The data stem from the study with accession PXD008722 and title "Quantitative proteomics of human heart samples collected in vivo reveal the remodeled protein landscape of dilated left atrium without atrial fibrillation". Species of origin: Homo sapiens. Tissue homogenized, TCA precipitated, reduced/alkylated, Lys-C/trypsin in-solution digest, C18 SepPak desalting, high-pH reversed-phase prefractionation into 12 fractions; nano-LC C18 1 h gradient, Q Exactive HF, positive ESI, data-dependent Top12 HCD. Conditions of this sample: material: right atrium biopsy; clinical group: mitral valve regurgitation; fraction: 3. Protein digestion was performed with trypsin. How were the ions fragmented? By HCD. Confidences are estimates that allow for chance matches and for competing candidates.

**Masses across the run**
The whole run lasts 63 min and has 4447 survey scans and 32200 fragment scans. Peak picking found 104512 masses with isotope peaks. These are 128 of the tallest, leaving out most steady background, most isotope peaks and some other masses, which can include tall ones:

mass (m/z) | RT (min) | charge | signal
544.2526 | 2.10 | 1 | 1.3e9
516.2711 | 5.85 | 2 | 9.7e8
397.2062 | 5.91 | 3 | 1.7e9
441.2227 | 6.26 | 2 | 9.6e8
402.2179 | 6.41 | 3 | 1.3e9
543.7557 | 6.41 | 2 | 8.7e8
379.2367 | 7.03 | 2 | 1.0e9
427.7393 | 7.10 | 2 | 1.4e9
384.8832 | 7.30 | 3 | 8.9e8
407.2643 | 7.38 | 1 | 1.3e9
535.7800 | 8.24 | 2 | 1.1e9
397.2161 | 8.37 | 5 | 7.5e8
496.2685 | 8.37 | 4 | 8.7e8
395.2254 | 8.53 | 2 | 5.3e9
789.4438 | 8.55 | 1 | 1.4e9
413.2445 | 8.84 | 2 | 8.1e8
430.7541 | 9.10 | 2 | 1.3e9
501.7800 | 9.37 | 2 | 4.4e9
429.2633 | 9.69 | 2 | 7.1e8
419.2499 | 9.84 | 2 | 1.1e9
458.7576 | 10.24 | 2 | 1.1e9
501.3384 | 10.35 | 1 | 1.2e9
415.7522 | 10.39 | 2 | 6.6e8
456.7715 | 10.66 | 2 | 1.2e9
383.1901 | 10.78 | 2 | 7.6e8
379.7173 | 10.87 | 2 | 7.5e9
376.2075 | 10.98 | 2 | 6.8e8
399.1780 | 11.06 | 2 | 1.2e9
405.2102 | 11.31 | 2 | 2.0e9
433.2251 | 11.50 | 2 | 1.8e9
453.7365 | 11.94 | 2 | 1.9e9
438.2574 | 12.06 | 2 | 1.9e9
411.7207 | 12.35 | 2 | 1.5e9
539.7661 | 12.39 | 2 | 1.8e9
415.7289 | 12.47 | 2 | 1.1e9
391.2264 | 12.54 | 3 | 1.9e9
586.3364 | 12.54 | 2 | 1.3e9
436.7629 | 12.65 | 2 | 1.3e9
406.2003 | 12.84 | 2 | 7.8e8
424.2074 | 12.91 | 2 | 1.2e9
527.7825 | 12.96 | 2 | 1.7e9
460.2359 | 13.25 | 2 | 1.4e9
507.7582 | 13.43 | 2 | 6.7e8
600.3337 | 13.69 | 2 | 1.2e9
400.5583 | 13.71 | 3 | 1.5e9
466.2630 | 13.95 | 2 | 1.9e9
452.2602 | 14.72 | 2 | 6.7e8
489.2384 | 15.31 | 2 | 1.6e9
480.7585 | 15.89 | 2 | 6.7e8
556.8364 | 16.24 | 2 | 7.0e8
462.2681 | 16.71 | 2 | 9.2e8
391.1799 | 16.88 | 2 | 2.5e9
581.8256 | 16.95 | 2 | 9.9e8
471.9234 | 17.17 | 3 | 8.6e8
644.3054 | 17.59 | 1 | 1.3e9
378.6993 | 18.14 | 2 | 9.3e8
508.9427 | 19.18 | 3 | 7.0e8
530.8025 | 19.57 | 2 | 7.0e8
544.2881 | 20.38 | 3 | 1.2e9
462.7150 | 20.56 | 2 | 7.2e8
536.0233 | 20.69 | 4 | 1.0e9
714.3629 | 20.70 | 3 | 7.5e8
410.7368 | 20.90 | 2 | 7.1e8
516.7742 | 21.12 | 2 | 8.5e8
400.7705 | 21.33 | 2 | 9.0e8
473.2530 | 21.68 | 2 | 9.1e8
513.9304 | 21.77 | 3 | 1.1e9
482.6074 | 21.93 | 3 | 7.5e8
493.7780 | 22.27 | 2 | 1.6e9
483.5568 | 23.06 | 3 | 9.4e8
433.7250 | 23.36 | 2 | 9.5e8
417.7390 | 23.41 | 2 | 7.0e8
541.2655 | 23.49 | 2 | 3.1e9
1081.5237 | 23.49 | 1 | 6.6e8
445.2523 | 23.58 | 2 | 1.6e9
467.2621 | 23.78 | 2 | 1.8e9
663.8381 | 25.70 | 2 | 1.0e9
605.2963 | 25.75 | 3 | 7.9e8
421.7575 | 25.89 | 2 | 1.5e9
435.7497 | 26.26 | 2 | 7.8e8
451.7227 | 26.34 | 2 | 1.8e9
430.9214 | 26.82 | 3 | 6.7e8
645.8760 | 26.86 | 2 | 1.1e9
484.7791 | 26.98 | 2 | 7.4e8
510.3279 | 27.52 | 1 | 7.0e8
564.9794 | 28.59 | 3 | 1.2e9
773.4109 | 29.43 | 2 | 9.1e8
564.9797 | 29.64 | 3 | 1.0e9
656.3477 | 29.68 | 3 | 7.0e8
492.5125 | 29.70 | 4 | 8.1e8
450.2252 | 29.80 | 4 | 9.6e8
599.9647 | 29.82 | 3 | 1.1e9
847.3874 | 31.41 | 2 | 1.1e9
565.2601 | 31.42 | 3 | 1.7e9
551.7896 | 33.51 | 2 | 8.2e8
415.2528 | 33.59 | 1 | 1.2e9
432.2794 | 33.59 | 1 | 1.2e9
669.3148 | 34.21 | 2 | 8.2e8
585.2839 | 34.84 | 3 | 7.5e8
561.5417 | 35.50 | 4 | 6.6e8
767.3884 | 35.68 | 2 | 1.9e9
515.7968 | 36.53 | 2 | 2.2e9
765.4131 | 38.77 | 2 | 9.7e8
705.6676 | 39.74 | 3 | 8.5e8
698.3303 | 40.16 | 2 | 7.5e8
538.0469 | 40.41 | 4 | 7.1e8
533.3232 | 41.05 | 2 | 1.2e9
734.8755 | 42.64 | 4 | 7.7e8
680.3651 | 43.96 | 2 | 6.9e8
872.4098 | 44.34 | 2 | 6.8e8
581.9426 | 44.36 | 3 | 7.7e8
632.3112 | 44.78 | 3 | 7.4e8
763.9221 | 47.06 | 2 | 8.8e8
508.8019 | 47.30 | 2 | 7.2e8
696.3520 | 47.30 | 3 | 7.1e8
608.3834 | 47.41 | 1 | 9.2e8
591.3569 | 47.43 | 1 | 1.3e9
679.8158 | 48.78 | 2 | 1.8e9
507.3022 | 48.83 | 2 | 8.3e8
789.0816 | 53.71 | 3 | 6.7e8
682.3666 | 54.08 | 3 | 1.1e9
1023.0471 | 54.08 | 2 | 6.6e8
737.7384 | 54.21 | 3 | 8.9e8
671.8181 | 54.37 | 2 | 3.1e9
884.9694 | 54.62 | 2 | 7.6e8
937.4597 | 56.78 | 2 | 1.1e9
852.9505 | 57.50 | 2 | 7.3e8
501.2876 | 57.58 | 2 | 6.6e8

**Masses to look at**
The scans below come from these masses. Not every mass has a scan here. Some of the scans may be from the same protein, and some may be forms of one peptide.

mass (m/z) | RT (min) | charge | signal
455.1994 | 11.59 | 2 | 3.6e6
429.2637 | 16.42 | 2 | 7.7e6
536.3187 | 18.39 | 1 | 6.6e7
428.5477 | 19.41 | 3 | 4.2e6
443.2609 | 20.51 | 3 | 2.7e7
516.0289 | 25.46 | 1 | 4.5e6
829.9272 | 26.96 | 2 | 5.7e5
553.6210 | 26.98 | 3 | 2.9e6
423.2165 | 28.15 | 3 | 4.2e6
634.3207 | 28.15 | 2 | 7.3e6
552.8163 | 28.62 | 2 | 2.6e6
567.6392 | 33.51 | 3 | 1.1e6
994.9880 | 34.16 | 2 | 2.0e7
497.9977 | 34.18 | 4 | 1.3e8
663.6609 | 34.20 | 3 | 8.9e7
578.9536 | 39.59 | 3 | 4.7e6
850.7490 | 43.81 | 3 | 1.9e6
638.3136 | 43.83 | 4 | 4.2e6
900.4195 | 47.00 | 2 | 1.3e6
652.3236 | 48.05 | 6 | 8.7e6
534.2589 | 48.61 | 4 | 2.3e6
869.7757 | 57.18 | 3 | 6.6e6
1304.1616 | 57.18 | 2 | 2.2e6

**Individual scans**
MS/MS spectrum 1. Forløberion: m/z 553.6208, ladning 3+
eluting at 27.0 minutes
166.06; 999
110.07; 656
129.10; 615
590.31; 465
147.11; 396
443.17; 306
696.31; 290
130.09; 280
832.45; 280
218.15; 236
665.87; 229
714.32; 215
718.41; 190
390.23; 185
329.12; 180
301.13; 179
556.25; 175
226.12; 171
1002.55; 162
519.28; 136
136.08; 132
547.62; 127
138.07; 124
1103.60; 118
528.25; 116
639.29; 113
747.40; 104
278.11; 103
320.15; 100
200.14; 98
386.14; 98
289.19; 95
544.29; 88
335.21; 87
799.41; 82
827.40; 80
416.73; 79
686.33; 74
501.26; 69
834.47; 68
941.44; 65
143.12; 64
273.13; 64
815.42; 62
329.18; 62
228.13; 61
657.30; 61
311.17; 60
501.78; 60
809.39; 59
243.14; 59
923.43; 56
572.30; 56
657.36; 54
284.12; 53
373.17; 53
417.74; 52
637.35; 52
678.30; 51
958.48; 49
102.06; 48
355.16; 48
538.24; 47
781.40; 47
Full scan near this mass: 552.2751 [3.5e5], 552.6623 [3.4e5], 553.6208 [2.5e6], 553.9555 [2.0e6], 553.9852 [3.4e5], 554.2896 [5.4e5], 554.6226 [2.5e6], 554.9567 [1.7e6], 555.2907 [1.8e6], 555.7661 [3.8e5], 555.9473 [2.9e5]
Candidates:
* (+27.99)-HYGGLTGLNKAETAAK (prob. 0.85)
Peaks accounted for: 102.06 (Imm-E), 110.07 (Imm-H), 129.10 (y1-H2O), 130.09 (y1-NH3), 136.08 (Imm-Y), 138.07 (a1), 147.11 (y1), 166.06 (b1), 200.14 (y2-H2O), 218.15 (y2), 228.13 (internal LN), 243.14 (internal NK), 278.11 (internal YGG), 289.19 (y3), 301.13 (a2), 311.17 (internal KAE-H2O), 320.15 (b6-H2O++), 329.12 (b2), 329.18 (internal KAE), 373.17 (internal AETA), 386.14 (b3), 390.23 (y4), 416.73 (y8++), 443.17 (b4), 501.26 (y5-H2O), 501.78 (y10++), 519.28 (y5), 528.25 (a5), 538.24 (b5-H2O), 547.62 (precursor-H2O+++), 556.25 (b5), 572.30 (y6-H2O), 590.31 (y6), 637.35 (y13++), 639.29 (b6-H2O), 657.30 (b6), 657.36 (y14-NH3++), 665.87 (y14++), 686.33 (a7), 696.31 (b7-H2O), 714.32 (b7), 718.41 (y7), 747.40 (y15++), 799.41 (a8), 809.39 (b8-H2O), 815.42 (y8-NH3), 827.40 (b8), 832.45 (y8), 923.43 (b9-H2O), 941.44 (b9), 1002.55 (y10), 1103.60 (y11)

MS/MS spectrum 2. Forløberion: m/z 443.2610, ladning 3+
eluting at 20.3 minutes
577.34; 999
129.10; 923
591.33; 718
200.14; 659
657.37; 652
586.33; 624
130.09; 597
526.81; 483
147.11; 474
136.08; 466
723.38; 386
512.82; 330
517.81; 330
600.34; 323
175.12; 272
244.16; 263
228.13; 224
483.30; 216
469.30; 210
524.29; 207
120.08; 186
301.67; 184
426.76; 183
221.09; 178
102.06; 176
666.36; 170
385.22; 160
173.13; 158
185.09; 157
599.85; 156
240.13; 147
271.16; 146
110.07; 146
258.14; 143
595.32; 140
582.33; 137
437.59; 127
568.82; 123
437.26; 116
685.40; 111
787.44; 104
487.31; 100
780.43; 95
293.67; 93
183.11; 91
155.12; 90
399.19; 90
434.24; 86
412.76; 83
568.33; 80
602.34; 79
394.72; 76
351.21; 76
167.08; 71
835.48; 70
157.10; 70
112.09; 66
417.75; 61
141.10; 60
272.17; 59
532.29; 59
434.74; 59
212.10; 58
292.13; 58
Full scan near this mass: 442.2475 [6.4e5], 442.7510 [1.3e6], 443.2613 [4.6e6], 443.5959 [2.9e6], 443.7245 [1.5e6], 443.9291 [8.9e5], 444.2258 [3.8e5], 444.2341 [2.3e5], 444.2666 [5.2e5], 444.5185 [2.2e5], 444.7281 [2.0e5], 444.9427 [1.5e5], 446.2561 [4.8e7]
Candidates:
* RLN(+0.98)RPLTLSEK (prob. 0.95)
Peaks accounted for: 102.06 (Imm-E), 112.09 (Imm-R-NH3), 129.10 (y1-H2O), 130.09 (y1-NH3), 147.11 (y1), 258.14 (y2-H2O), 271.16 (b4++), 385.22 (b3), 417.75 (b7-H2O++), 426.76 (b7++), 437.26 (precursor-H2O+++), 437.59 (precursor-NH3+++), 483.30 (b8++), 517.81 (b9-H2O++), 524.29 (b4-NH3), 526.81 (b9++), 582.33 (b10-H2O++), 591.33 (b10++), 835.48 (b7-NH3)

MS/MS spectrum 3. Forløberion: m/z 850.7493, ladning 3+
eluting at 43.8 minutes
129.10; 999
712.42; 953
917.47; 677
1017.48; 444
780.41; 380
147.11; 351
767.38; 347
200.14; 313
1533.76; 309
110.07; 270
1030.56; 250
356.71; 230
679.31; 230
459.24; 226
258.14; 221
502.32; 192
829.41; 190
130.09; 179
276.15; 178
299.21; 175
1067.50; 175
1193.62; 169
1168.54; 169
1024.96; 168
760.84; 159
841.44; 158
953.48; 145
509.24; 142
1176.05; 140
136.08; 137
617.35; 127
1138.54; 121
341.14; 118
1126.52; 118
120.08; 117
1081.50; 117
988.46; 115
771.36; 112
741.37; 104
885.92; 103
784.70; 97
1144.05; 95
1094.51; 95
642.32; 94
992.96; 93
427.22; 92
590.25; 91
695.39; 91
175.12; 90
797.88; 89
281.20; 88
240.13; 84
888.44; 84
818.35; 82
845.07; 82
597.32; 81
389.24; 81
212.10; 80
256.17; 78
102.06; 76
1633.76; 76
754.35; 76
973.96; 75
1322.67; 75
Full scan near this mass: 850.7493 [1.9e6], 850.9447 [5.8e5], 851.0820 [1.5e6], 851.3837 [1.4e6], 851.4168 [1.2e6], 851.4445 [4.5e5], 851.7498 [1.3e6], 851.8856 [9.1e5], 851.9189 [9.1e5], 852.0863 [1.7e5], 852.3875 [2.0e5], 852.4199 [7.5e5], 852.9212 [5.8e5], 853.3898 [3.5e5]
Candidates:
* AKVAM(+15.99)SHFEPNEYIHYDLLEK (prob. 0.99)
Peaks accounted for: 102.06 (Imm-E), 110.07 (Imm-H), 120.08 (Imm-F), 129.10 (y1-H2O), 130.09 (y1-NH3), 136.08 (Imm-Y), 147.11 (y1), 200.14 (b2), 212.10 (internal PN), 258.14 (y2-H2O), 276.15 (y2), 281.20 (b3-H2O), 299.21 (b3), 341.14 (internal EPN), 389.24 (y3), 459.24 (y7++), 502.32 (y4), 509.24 (b9++), 597.32 (y9++), 617.35 (y5), 679.31 (b12++), 741.37 (b7), 754.35 (internal PNEYIH), 760.84 (b13++), 767.38 (y12++), 780.41 (y6), 829.41 (precursor-CH4SO+++), 845.07 (precursor-NH3+++), 885.92 (b15++), 888.44 (b8), 917.47 (y7), 953.48 (b9-CH4SO), 973.96 (y15++), 1017.48 (b9), 1024.96 (b17++), 1030.56 (y8), 1081.50 (b18++), 1126.52 (y18++), 1144.05 (y19-CH4SO++), 1176.05 (y19++), 1193.62 (y9), 1322.67 (y10), 1533.76 (y12), 1633.76 (b14)

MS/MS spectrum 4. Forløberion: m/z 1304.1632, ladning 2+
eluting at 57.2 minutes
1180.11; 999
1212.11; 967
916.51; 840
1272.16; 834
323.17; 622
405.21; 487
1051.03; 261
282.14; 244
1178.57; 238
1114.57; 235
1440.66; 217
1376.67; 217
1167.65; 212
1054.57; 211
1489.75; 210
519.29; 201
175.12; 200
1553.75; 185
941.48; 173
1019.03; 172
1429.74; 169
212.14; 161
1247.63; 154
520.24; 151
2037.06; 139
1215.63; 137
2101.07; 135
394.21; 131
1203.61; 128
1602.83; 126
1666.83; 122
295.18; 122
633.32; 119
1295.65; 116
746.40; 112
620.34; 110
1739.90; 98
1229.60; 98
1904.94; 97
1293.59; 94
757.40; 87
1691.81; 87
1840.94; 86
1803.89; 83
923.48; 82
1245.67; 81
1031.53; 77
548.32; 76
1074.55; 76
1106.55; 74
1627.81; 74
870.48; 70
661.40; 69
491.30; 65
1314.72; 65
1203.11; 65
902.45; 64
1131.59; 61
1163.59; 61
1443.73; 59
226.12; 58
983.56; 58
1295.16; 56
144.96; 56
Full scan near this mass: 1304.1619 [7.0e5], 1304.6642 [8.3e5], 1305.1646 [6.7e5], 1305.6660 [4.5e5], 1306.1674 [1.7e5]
Candidates:
* (+42.01)-AAPPQPVTHLIFDM(+15.99)DGLLLDTER (prob. 0.99)
Peaks accounted for: 175.12 (y1), 226.12 (internal PQ), 282.14 (b3), 323.17 (internal PPQ), 394.21 (internal APPQ), 405.21 (y3), 519.29 (internal PPQPV), 520.24 (y4), 548.32 (internal PVTHL), 620.34 (internal PPQPVT), 633.32 (y5), 661.40 (internal PVTHLI), 746.40 (y6), 902.45 (y15++), 916.51 (y8), 941.48 (b9), 1019.03 (y18-CH4SO++), 1031.53 (y9), 1051.03 (y18++), 1054.57 (b10), 1106.55 (y19-NH3++), 1114.57 (y10-CH4SO), 1131.59 (y20-CH4SO++), 1163.59 (y20++), 1167.65 (b11), 1178.57 (y10), 1180.11 (y21-CH4SO++), 1203.11 (y21-H2O++), 1203.61 (y21-NH3++), 1212.11 (y21++), 1215.63 (y22-CH4SO++), 1229.60 (y11-CH4SO), 1247.63 (y22++), 1272.16 (precursor-CH4SO++), 1293.59 (y11), 1295.16 (precursor-H2O++), 1295.65 (precursor-NH3++), 1314.72 (b12), 1376.67 (y12-CH4SO), 1429.74 (b13), 1440.66 (y12), 1489.75 (y13-CH4SO), 1553.75 (y13), 1602.83 (y14-CH4SO), 1627.81 (b15-CH4SO), 1666.83 (y14), 1691.81 (b15), 1739.90 (y15-CH4SO), 1803.89 (y15), 1840.94 (y16-CH4SO), 1904.94 (y16), 2037.06 (y18-CH4SO), 2101.07 (y18)

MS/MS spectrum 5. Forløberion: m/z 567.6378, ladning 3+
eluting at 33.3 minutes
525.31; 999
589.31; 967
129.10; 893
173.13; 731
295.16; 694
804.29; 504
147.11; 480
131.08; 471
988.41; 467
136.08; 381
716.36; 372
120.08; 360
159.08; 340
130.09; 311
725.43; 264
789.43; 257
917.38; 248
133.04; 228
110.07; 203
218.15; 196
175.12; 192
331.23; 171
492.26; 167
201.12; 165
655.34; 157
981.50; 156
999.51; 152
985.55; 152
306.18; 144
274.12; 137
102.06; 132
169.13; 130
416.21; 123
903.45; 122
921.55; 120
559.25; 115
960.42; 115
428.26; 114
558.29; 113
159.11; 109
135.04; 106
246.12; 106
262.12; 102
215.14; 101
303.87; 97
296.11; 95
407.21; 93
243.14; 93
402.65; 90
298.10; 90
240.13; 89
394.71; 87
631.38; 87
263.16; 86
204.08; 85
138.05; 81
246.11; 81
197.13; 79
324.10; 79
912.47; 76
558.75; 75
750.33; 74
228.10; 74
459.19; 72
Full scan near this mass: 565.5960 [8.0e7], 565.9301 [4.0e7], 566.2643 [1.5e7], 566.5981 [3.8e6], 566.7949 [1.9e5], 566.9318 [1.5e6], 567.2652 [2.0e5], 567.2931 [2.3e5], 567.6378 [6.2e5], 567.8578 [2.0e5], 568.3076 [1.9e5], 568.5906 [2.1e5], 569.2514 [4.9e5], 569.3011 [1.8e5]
Candidates:
* SASVNKEPVSLPGIM(+15.99)R (prob. 0.99)
Peaks accounted for: 102.06 (Imm-E), 131.08 (a2), 159.08 (b2), 175.12 (y1), 228.10 (b3-H2O), 246.11 (b3), 263.16 (y5-CH4SO++), 295.16 (y5++), 407.21 (b8++), 428.26 (y4-CH4SO), 492.26 (y4), 525.31 (y5-CH4SO), 589.31 (y5), 716.36 (b7), 725.43 (y7-CH4SO), 789.43 (y7), 912.47 (b9), 921.55 (y9-CH4SO), 981.50 (b10-H2O), 985.55 (y9), 999.51 (b10)

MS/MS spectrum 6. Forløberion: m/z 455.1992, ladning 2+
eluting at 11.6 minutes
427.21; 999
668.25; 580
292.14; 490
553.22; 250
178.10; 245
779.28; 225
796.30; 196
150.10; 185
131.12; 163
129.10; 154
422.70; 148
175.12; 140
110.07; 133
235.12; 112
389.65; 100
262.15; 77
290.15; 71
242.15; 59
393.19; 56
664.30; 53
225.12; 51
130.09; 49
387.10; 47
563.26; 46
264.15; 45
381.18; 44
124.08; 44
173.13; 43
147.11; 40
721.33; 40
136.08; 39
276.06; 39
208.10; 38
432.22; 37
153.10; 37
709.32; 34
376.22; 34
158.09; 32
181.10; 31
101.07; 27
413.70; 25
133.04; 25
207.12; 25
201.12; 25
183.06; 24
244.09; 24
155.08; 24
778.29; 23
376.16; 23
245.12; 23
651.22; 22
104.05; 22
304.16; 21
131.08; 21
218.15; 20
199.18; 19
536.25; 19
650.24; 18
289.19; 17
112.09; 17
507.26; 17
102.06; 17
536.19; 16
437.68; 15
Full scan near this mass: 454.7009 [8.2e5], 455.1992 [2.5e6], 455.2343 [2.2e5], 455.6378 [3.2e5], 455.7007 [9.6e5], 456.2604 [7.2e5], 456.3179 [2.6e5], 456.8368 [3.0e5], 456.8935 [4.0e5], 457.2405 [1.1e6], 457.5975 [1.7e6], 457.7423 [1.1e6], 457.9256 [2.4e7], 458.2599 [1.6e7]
Candidates:
* LQDC(+57.02)MSR (prob. 0.99)
Peaks accounted for: 101.07 (Imm-Q), 104.05 (Imm-M), 112.09 (Imm-R-NH3), 133.04 (Imm-C(cam)), 158.09 (y1-NH3), 175.12 (y1), 225.12 (b2-NH3), 242.15 (b2), 245.12 (y2-NH3), 262.15 (y2), 376.16 (y3-NH3), 389.65 (y6-H2O++), 393.19 (y3), 536.19 (y4-NH3), 553.22 (y4), 650.24 (y5-H2O), 651.22 (y5-NH3), 668.25 (y5), 779.28 (y6-NH3), 796.30 (y6)

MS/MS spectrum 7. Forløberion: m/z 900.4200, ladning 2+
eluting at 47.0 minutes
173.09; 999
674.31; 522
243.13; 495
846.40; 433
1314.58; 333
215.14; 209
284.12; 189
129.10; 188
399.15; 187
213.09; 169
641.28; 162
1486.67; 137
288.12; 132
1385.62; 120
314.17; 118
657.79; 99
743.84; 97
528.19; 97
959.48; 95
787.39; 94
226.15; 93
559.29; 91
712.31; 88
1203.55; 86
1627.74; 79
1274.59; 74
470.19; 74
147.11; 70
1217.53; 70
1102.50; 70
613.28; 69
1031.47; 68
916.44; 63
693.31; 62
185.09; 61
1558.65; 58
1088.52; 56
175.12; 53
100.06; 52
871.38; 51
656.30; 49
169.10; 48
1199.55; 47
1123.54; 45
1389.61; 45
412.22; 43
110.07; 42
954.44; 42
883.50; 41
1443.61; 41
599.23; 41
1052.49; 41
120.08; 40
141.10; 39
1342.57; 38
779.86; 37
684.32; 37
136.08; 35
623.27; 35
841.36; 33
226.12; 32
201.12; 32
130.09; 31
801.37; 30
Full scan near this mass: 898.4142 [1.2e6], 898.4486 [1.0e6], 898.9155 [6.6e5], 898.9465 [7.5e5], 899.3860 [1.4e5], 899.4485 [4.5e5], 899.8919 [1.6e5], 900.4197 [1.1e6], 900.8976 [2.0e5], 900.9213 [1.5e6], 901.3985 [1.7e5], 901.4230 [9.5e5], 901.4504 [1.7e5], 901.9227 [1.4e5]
Candidates:
* LEAPDADELPKGEFDPG (prob. 0.98)
Peaks accounted for: 120.08 (Imm-F), 141.10 (internal AP-CO), 169.10 (internal AP), 173.09 (y2), 185.09 (internal PD-CO), 213.09 (internal PD), 215.14 (a2), 226.15 (internal PK), 243.13 (b2), 284.12 (internal APD), 288.12 (y3), 314.17 (b3), 399.15 (internal PDAD), 412.22 (internal PKGE), 528.19 (internal PDADE), 559.29 (internal PKGEF), 641.28 (internal PDADEL), 674.31 (internal PKGEFD), 684.32 (a7), 712.31 (b7), 743.84 (y14++), 841.36 (b8), 846.40 (y8), 954.44 (b9), 959.48 (y9), 1088.52 (y10), 1203.55 (y11), 1274.59 (y12), 1389.61 (y13), 1486.67 (y14), 1627.74 (b15)

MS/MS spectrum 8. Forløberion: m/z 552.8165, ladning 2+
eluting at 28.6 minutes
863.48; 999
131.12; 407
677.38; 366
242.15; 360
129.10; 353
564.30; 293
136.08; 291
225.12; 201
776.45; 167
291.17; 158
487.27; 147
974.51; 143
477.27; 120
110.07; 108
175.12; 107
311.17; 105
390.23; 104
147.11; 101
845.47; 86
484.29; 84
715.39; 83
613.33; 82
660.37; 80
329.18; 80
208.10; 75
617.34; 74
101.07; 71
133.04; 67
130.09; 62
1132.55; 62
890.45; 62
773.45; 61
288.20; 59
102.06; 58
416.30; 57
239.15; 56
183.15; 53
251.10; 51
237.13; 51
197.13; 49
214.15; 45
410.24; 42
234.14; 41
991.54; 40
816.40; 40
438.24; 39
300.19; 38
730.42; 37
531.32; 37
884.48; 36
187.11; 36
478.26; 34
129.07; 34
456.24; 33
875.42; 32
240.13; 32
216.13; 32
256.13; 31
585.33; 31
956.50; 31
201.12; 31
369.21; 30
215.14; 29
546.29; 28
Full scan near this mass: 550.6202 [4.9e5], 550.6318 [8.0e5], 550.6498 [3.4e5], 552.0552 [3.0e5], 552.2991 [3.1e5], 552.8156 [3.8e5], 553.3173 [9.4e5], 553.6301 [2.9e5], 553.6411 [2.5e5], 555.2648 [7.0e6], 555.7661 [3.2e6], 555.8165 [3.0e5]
Candidates:
* LQSVLSSVGSK (prob. 0.99)
Peaks accounted for: 101.07 (Imm-Q), 129.10 (y1-H2O), 130.09 (y1-NH3), 147.11 (y1), 187.11 (internal SV), 201.12 (internal LS), 214.15 (a2), 216.13 (y2-H2O), 225.12 (b2-NH3), 234.14 (y2), 242.15 (b2), 291.17 (y3), 300.19 (internal SVL), 311.17 (b3-H2O), 329.18 (b3), 390.23 (y4), 410.24 (b4-H2O), 477.27 (y5), 487.27 (y10-H2O++), 546.29 (y6-H2O), 564.30 (y6), 677.38 (y7), 776.45 (y8), 845.47 (y9-H2O), 863.48 (y9), 974.51 (y10-NH3), 991.54 (y10)

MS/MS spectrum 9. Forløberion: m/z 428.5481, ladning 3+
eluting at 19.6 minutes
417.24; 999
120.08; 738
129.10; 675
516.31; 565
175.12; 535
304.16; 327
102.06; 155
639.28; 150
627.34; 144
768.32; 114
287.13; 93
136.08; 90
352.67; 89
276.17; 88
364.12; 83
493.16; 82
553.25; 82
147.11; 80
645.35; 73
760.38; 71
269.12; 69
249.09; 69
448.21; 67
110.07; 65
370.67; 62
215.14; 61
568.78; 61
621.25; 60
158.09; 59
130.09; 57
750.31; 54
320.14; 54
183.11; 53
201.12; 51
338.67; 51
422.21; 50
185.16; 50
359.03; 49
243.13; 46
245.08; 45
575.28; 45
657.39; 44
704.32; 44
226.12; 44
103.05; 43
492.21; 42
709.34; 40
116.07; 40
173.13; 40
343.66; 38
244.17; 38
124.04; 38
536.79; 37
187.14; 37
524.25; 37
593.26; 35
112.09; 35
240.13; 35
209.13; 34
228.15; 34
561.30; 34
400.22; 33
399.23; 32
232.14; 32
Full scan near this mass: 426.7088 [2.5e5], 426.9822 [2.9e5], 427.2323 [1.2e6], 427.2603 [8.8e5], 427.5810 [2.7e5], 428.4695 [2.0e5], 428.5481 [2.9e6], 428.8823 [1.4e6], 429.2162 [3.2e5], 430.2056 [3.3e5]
Candidates:
* FKTM(+15.99)DEVIER (prob. 0.99)
Peaks accounted for: 102.06 (Imm-E), 112.09 (Imm-R-NH3), 120.08 (Imm-F), 158.09 (y1-NH3), 175.12 (y1), 209.13 (y3++), 215.14 (internal IE-CO), 243.13 (internal IE), 245.08 (internal DE), 249.09 (internal TM(+15.99)), 276.17 (b2), 287.13 (y2-NH3), 304.16 (y2), 320.14 (b5++), 364.12 (internal TM(+15.99)D), 399.23 (y3-H2O), 400.22 (y3-NH3), 417.24 (y3), 492.21 (internal KTM(+15.99)D), 493.16 (internal TM(+15.99)DE), 516.31 (y4), 524.25 (b4), 536.79 (y9-CH4SO++), 568.78 (y9++), 575.28 (b5-CH4SO), 627.34 (y5-H2O), 639.28 (b5), 645.35 (y5), 704.32 (b6-CH4SO), 750.31 (b6-H2O), 760.38 (y6), 768.32 (b6)

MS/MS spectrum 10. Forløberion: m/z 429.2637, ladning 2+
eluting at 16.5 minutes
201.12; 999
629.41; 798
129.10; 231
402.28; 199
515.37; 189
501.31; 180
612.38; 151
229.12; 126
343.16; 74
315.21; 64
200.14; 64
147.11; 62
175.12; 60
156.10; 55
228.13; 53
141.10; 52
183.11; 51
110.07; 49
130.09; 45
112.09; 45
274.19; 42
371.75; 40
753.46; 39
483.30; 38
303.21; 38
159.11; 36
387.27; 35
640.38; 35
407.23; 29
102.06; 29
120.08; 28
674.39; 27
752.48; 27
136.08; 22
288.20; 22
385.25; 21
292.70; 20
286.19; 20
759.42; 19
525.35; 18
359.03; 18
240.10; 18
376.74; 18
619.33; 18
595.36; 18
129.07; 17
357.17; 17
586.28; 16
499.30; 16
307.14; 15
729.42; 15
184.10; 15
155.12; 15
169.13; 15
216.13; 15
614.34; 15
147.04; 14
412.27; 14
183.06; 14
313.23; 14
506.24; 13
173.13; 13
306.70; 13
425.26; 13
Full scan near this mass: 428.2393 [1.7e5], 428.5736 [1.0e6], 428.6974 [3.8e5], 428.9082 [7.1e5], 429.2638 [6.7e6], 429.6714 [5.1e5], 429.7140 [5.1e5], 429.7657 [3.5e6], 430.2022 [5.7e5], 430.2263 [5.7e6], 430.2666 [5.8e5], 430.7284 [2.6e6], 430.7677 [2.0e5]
Candidates:
* N(+0.98)INIVRK (prob. 0.99)
Peaks accounted for: 112.09 (Imm-R-NH3), 129.10 (y1-H2O), 130.09 (y1-NH3), 147.11 (y1), 200.14 (internal IN-CO), 201.12 (a2), 228.13 (internal IN), 229.12 (b2), 286.19 (y2-NH3), 303.21 (y2), 306.70 (y5-NH3++), 315.21 (y5++), 343.16 (b3), 371.75 (y6++), 385.25 (y3-NH3), 402.28 (y3), 483.30 (internal NIVR), 515.37 (y4), 612.38 (y5-NH3), 629.41 (y5)

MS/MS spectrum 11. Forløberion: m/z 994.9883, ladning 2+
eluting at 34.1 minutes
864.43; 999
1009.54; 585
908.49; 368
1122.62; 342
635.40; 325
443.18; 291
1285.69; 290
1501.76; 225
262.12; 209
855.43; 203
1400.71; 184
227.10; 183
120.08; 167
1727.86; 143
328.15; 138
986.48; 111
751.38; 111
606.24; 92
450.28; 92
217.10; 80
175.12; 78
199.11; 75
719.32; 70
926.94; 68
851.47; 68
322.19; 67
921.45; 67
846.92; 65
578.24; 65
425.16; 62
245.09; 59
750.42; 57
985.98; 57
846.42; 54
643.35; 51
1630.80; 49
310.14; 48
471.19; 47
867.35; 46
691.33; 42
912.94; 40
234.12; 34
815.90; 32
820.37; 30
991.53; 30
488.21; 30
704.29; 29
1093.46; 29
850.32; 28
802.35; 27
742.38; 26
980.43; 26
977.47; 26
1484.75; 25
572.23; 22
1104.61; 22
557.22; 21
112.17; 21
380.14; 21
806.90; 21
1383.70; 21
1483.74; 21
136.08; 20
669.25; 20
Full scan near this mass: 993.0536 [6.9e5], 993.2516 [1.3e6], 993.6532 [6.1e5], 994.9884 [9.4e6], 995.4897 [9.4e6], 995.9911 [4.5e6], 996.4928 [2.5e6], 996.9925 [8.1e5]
Candidates:
* FNPETDYLTGTDGKKFR (prob. 0.99)
Peaks accounted for: 120.08 (Imm-F), 136.08 (Imm-Y), 175.12 (y1), 199.11 (internal PE-CO), 227.10 (internal PE), 234.12 (a2), 245.09 (b2-NH3), 262.12 (b2), 310.14 (internal PET-H2O), 322.19 (y2), 328.15 (internal PET), 380.14 (internal TDY), 443.18 (internal PETD), 450.28 (y3), 471.19 (b4-NH3), 488.21 (b4), 572.23 (b5-NH3), 606.24 (internal PETDY), 635.40 (y5), 643.35 (y11++), 704.29 (b6), 719.32 (internal PETDYL), 742.38 (y13-H2O++), 750.42 (y6), 751.38 (y13++), 806.90 (y14-H2O++), 815.90 (y14++), 850.32 (b7-NH3), 851.47 (y7), 855.43 (y15-H2O++), 864.43 (y15++), 867.35 (b7), 908.49 (y8), 912.94 (y16-NH3++), 921.45 (y16++), 980.43 (b8), 985.98 (precursor-H2O++), 986.48 (precursor-NH3++), 991.53 (y9-H2O), 1009.54 (y9), 1104.61 (y10-H2O), 1122.62 (y10), 1285.69 (y11), 1400.71 (y12), 1483.74 (y13-H2O), 1484.75 (y13-H2O isotope), 1501.76 (y13), 1630.80 (y14), 1727.86 (y15)

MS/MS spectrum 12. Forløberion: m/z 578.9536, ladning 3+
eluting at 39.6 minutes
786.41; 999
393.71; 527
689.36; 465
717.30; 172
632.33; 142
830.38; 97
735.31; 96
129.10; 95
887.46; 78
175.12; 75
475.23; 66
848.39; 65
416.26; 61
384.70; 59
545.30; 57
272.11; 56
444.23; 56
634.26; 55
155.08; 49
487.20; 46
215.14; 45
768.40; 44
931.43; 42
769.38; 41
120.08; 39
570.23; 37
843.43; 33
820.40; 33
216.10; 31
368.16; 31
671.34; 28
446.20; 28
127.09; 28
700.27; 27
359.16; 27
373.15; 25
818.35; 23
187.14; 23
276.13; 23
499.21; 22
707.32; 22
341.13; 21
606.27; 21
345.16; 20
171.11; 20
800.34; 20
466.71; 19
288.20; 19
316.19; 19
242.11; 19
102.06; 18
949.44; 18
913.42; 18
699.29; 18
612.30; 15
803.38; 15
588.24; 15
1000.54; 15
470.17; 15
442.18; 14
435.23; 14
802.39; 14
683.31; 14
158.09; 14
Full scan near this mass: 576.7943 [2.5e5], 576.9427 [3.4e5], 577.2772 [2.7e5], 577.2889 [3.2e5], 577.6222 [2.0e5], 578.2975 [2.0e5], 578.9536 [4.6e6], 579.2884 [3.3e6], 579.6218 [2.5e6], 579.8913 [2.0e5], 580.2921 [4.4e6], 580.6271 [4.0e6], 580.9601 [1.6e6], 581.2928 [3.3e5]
Candidates:
* C(+39.99)KSQFTITPGSEQIR (prob. 0.75)
Peaks accounted for: 102.06 (Imm-E), 120.08 (Imm-F), 127.09 (internal PG-CO), 155.08 (internal PG), 158.09 (y1-NH3), 175.12 (y1), 187.14 (internal TI-CO), 215.14 (internal TI), 216.10 (internal SQ), 242.11 (internal PGS), 272.11 (b2), 276.13 (internal QF), 288.20 (y2), 316.19 (internal TIT), 341.13 (b3-H2O), 359.16 (b6-H2O++), 368.16 (b6++), 384.70 (y7-H2O++), 393.71 (y7++), 416.26 (y3), 435.23 (y8-H2O++), 444.23 (y8++), 466.71 (b8-NH3++), 470.17 (b4-NH3), 475.23 (b8++), 487.20 (b4), 499.21 (internal PGSEQ), 545.30 (y4), 606.27 (a5), 612.30 (internal PGSEQI), 632.33 (y5), 634.26 (b5), 671.34 (y6-H2O), 689.36 (y6), 707.32 (a6), 717.30 (b6-H2O), 735.31 (b6), 768.40 (y7-H2O), 769.38 (y7-NH3), 786.41 (y7), 820.40 (a7), 830.38 (b7-H2O), 848.39 (b7), 887.46 (y8), 931.43 (b8-H2O), 949.44 (b8), 1000.54 (y9)

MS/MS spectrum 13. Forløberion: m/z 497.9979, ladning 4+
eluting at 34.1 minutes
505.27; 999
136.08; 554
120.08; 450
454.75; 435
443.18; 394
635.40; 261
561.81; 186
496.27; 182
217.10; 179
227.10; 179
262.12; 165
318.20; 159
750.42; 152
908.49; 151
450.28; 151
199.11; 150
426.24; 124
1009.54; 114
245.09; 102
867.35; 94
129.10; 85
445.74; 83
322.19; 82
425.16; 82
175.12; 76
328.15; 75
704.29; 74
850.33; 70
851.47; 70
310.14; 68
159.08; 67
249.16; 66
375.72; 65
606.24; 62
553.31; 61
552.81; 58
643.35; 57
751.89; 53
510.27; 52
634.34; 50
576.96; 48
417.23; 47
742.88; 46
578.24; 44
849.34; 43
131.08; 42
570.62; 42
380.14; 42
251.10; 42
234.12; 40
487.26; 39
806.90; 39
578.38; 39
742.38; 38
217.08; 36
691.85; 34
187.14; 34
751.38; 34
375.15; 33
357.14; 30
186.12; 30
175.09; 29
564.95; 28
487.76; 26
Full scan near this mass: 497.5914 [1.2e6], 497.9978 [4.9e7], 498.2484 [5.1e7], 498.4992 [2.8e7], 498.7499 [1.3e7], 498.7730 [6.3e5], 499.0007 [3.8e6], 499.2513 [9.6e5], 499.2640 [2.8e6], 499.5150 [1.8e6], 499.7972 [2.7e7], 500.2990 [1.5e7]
The same neutral mass as scan 11, at another charge and at about the same time. Recurring here: that scan's y3, y5, y6, y7, y8, y9, y11++ and y13++.
Candidates:
* FNPETDYLTGTDGKKFR (prob. 0.99)
Peaks accounted for: 120.08 (Imm-F), 131.08 (internal TG-CO), 136.08 (Imm-Y), 159.08 (internal TG), 175.12 (y1), 186.12 (internal GK), 199.11 (internal PE-CO), 217.08 (internal TD), 227.10 (internal PE), 234.12 (a2), 245.09 (b2-NH3), 262.12 (b2), 310.14 (internal PET-H2O), 318.20 (y5++), 322.19 (y2), 328.15 (internal PET), 375.15 (internal TGTD), 375.72 (y6++), 380.14 (internal TDY), 417.23 (y7-H2O++), 426.24 (y7++), 443.18 (internal PETD), 445.74 (y8-H2O++), 450.28 (y3), 454.75 (y8++), 496.27 (y9-H2O++), 505.27 (y9++), 552.81 (y10-H2O++), 553.31 (y10-H2O++ isotope), 561.81 (y10++), 578.38 (y4), 606.24 (internal PETDY), 634.34 (y11-H2O++), 635.40 (y5), 643.35 (y11++), 691.85 (y12-H2O++), 704.29 (b6), 742.38 (y13-H2O++), 742.88 (y13-H2O++ isotope), 750.42 (y6), 751.38 (y13++), 751.89 (y13++ isotope), 806.90 (y14-H2O++), 849.34 (b7-H2O), 850.33 (b7-NH3), 851.47 (y7), 867.35 (b7), 908.49 (y8), 1009.54 (y9)

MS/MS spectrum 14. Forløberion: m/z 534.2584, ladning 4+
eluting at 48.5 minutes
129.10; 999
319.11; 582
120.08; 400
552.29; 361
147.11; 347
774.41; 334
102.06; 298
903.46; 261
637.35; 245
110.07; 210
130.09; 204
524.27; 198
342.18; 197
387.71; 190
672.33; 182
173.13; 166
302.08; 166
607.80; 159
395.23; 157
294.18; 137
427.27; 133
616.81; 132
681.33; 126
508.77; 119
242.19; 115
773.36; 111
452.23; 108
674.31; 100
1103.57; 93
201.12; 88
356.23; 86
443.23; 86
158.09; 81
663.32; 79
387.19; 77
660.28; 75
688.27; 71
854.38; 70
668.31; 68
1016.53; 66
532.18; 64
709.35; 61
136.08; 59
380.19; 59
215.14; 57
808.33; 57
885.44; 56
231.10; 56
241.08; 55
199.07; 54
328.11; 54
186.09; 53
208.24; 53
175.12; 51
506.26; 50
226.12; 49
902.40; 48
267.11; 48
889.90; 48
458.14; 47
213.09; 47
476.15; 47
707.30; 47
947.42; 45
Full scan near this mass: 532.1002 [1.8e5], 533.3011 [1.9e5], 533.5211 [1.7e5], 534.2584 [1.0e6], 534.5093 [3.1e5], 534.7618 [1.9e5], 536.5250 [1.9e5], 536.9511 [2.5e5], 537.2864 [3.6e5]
Candidates: not identified

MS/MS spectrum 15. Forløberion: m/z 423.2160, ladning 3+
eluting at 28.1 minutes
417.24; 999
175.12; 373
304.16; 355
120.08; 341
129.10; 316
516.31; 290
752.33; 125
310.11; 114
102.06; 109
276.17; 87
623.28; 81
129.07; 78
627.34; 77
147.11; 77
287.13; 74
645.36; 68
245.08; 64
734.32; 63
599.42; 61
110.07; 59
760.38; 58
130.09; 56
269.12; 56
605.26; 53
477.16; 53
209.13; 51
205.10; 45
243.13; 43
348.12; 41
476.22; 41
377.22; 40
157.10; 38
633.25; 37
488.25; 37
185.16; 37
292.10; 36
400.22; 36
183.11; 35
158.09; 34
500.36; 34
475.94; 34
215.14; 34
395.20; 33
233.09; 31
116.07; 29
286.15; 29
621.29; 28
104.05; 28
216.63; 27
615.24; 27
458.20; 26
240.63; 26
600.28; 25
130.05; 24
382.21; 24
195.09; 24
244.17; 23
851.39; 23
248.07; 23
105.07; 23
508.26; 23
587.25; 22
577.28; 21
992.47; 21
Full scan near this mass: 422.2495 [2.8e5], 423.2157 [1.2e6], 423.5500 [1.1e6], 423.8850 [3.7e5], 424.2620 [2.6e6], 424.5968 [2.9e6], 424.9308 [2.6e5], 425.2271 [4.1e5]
Compared with scan 9, this peptide measures about 16.00 Da lighter. The peaks in common include scan 9's b2, y1, y2, y3, y3++, y4, y5 and y6. Moved by the same mass: scan 9's b4 to 508.26, b5 to 623.28, b6 to 752.33.
Candidates:
* FKTMDEVIER (prob. 0.95)
Peaks accounted for: 102.06 (Imm-E), 104.05 (Imm-M), 120.08 (Imm-F), 158.09 (y1-NH3), 175.12 (y1), 205.10 (internal TM-CO), 209.13 (y3++), 215.14 (internal IE-CO), 233.09 (internal TM), 243.13 (internal IE), 245.08 (internal DE), 276.17 (b2), 286.15 (y2-H2O), 287.13 (y2-NH3), 304.16 (y2), 348.12 (internal TMD), 377.22 (b3), 400.22 (y3-NH3), 417.24 (y3), 476.22 (internal KTMD), 477.16 (internal TMDE), 508.26 (b4), 516.31 (y4), 623.28 (b5), 627.34 (y5-H2O), 645.36 (y5), 734.32 (b6-H2O), 752.33 (b6), 760.38 (y6), 851.39 (b7), 992.47 (y8)

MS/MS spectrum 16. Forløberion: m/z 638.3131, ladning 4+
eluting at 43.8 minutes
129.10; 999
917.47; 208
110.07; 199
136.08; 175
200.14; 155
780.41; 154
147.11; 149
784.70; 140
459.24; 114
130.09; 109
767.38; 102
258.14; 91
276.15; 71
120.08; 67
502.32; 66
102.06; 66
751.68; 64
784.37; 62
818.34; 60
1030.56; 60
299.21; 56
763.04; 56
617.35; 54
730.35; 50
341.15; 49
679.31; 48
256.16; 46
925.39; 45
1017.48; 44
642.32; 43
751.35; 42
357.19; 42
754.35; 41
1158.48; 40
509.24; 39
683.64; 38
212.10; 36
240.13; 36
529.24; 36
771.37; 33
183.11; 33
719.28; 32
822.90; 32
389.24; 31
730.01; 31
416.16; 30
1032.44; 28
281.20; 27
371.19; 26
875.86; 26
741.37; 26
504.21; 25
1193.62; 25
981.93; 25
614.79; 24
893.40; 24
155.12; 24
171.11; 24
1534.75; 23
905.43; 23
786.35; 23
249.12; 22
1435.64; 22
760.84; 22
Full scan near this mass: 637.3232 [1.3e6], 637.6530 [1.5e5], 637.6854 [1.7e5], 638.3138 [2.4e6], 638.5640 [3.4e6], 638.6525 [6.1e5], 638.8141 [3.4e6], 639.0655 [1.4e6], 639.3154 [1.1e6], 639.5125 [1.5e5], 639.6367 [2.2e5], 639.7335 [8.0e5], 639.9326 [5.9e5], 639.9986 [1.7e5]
Same neutral mass as scan 3, in a different charge state and at about the same time. Shared peaks include scan 3's y4, y5, y6, y7, y7++, y8, y9 and y12++.
Candidates:
* AKVAM(+15.99)SHFEPNEYIHYDLLEK (prob. 0.99)
Peaks accounted for: 102.06 (Imm-E), 110.07 (Imm-H), 120.08 (Imm-F), 129.10 (y1-H2O), 130.09 (y1-NH3), 136.08 (Imm-Y), 147.11 (y1), 171.11 (internal VA), 183.11 (b2-NH3), 200.14 (b2), 212.10 (internal PN), 258.14 (y2-H2O), 276.15 (y2), 281.20 (b3-H2O), 299.21 (b3), 341.15 (internal EPN), 371.19 (b7++), 389.24 (y3), 416.16 (internal HYD), 459.24 (y7++), 502.32 (y4), 504.21 (internal PNEY), 509.24 (b9++), 529.24 (internal IHYD), 614.79 (b11++), 617.35 (y5), 679.31 (b12++), 683.64 (b17+++), 741.37 (b7), 751.35 (y18+++), 751.68 (y18+++ isotope), 754.35 (internal PNEYIH), 760.84 (b13++), 767.38 (y12++), 780.41 (y6), 784.37 (y19+++), 784.70 (y19+++ isotope), 822.90 (y13-H2O++), 905.43 (y14++), 917.47 (y7), 1017.48 (b9), 1030.56 (y8), 1193.62 (y9)

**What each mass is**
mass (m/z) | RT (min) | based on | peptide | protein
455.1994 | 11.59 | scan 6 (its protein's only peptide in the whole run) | LQDC(+57.02)MSR | EXOSC8 (rests on one peptide)
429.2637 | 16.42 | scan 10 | N(+0.98)INIVRK | ACO2
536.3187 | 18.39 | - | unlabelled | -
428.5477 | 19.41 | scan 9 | FKTM(+15.99)DEVIER | ALDH1A2
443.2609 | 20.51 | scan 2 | RLN(+0.98)RPLTLSEK | ACO2
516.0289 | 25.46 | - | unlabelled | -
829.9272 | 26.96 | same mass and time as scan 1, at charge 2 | (+27.99)-HYGGLTGLNKAETAAK | PGAM2 (or a close relative)
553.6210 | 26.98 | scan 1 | (+27.99)-HYGGLTGLNKAETAAK | PGAM2 (or a close relative)
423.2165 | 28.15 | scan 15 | FKTMDEVIER | ALDH1A2
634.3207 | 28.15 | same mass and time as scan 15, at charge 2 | FKTMDEVIER | ALDH1A2
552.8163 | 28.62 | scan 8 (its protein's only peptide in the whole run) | LQSVLSSVGSK | PDZD2 (rests on one peptide)
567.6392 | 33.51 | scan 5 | SASVNKEPVSLPGIM(+15.99)R | LMO7
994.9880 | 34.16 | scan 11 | FNPETDYLTGTDGKKFR | ACO2
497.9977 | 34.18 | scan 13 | FNPETDYLTGTDGKKFR | ACO2
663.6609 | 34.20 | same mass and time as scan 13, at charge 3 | FNPETDYLTGTDGKKFR | ACO2
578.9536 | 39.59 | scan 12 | C(+39.99)KSQFTITPGSEQIR (uncertain) | ACO2, if the peptide is right
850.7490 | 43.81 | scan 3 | AKVAM(+15.99)SHFEPNEYIHYDLLEK | ACO2
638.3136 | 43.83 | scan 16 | AKVAM(+15.99)SHFEPNEYIHYDLLEK | ACO2
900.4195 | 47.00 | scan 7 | LEAPDADELPKGEFDPG | ACO2
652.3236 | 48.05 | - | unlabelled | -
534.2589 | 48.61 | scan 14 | unlabelled | -
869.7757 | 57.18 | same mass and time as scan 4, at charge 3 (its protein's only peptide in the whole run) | (+42.01)-AAPPQPVTHLIFDM(+15.99)DGLLLDTER | PUDP (rests on one peptide)
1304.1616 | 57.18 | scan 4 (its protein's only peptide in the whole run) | (+42.01)-AAPPQPVTHLIFDM(+15.99)DGLLLDTER | PUDP (rests on one peptide)

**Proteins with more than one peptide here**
- Scans 2, 3, 7, 10, 11, 13 and 16: 5 peptides of Aconitate hydratase, mitochondrial (ACO2, Q99798). These scans cover residues 30-68 and 507-540 of its 780 residues. Scan 12 may belong here too.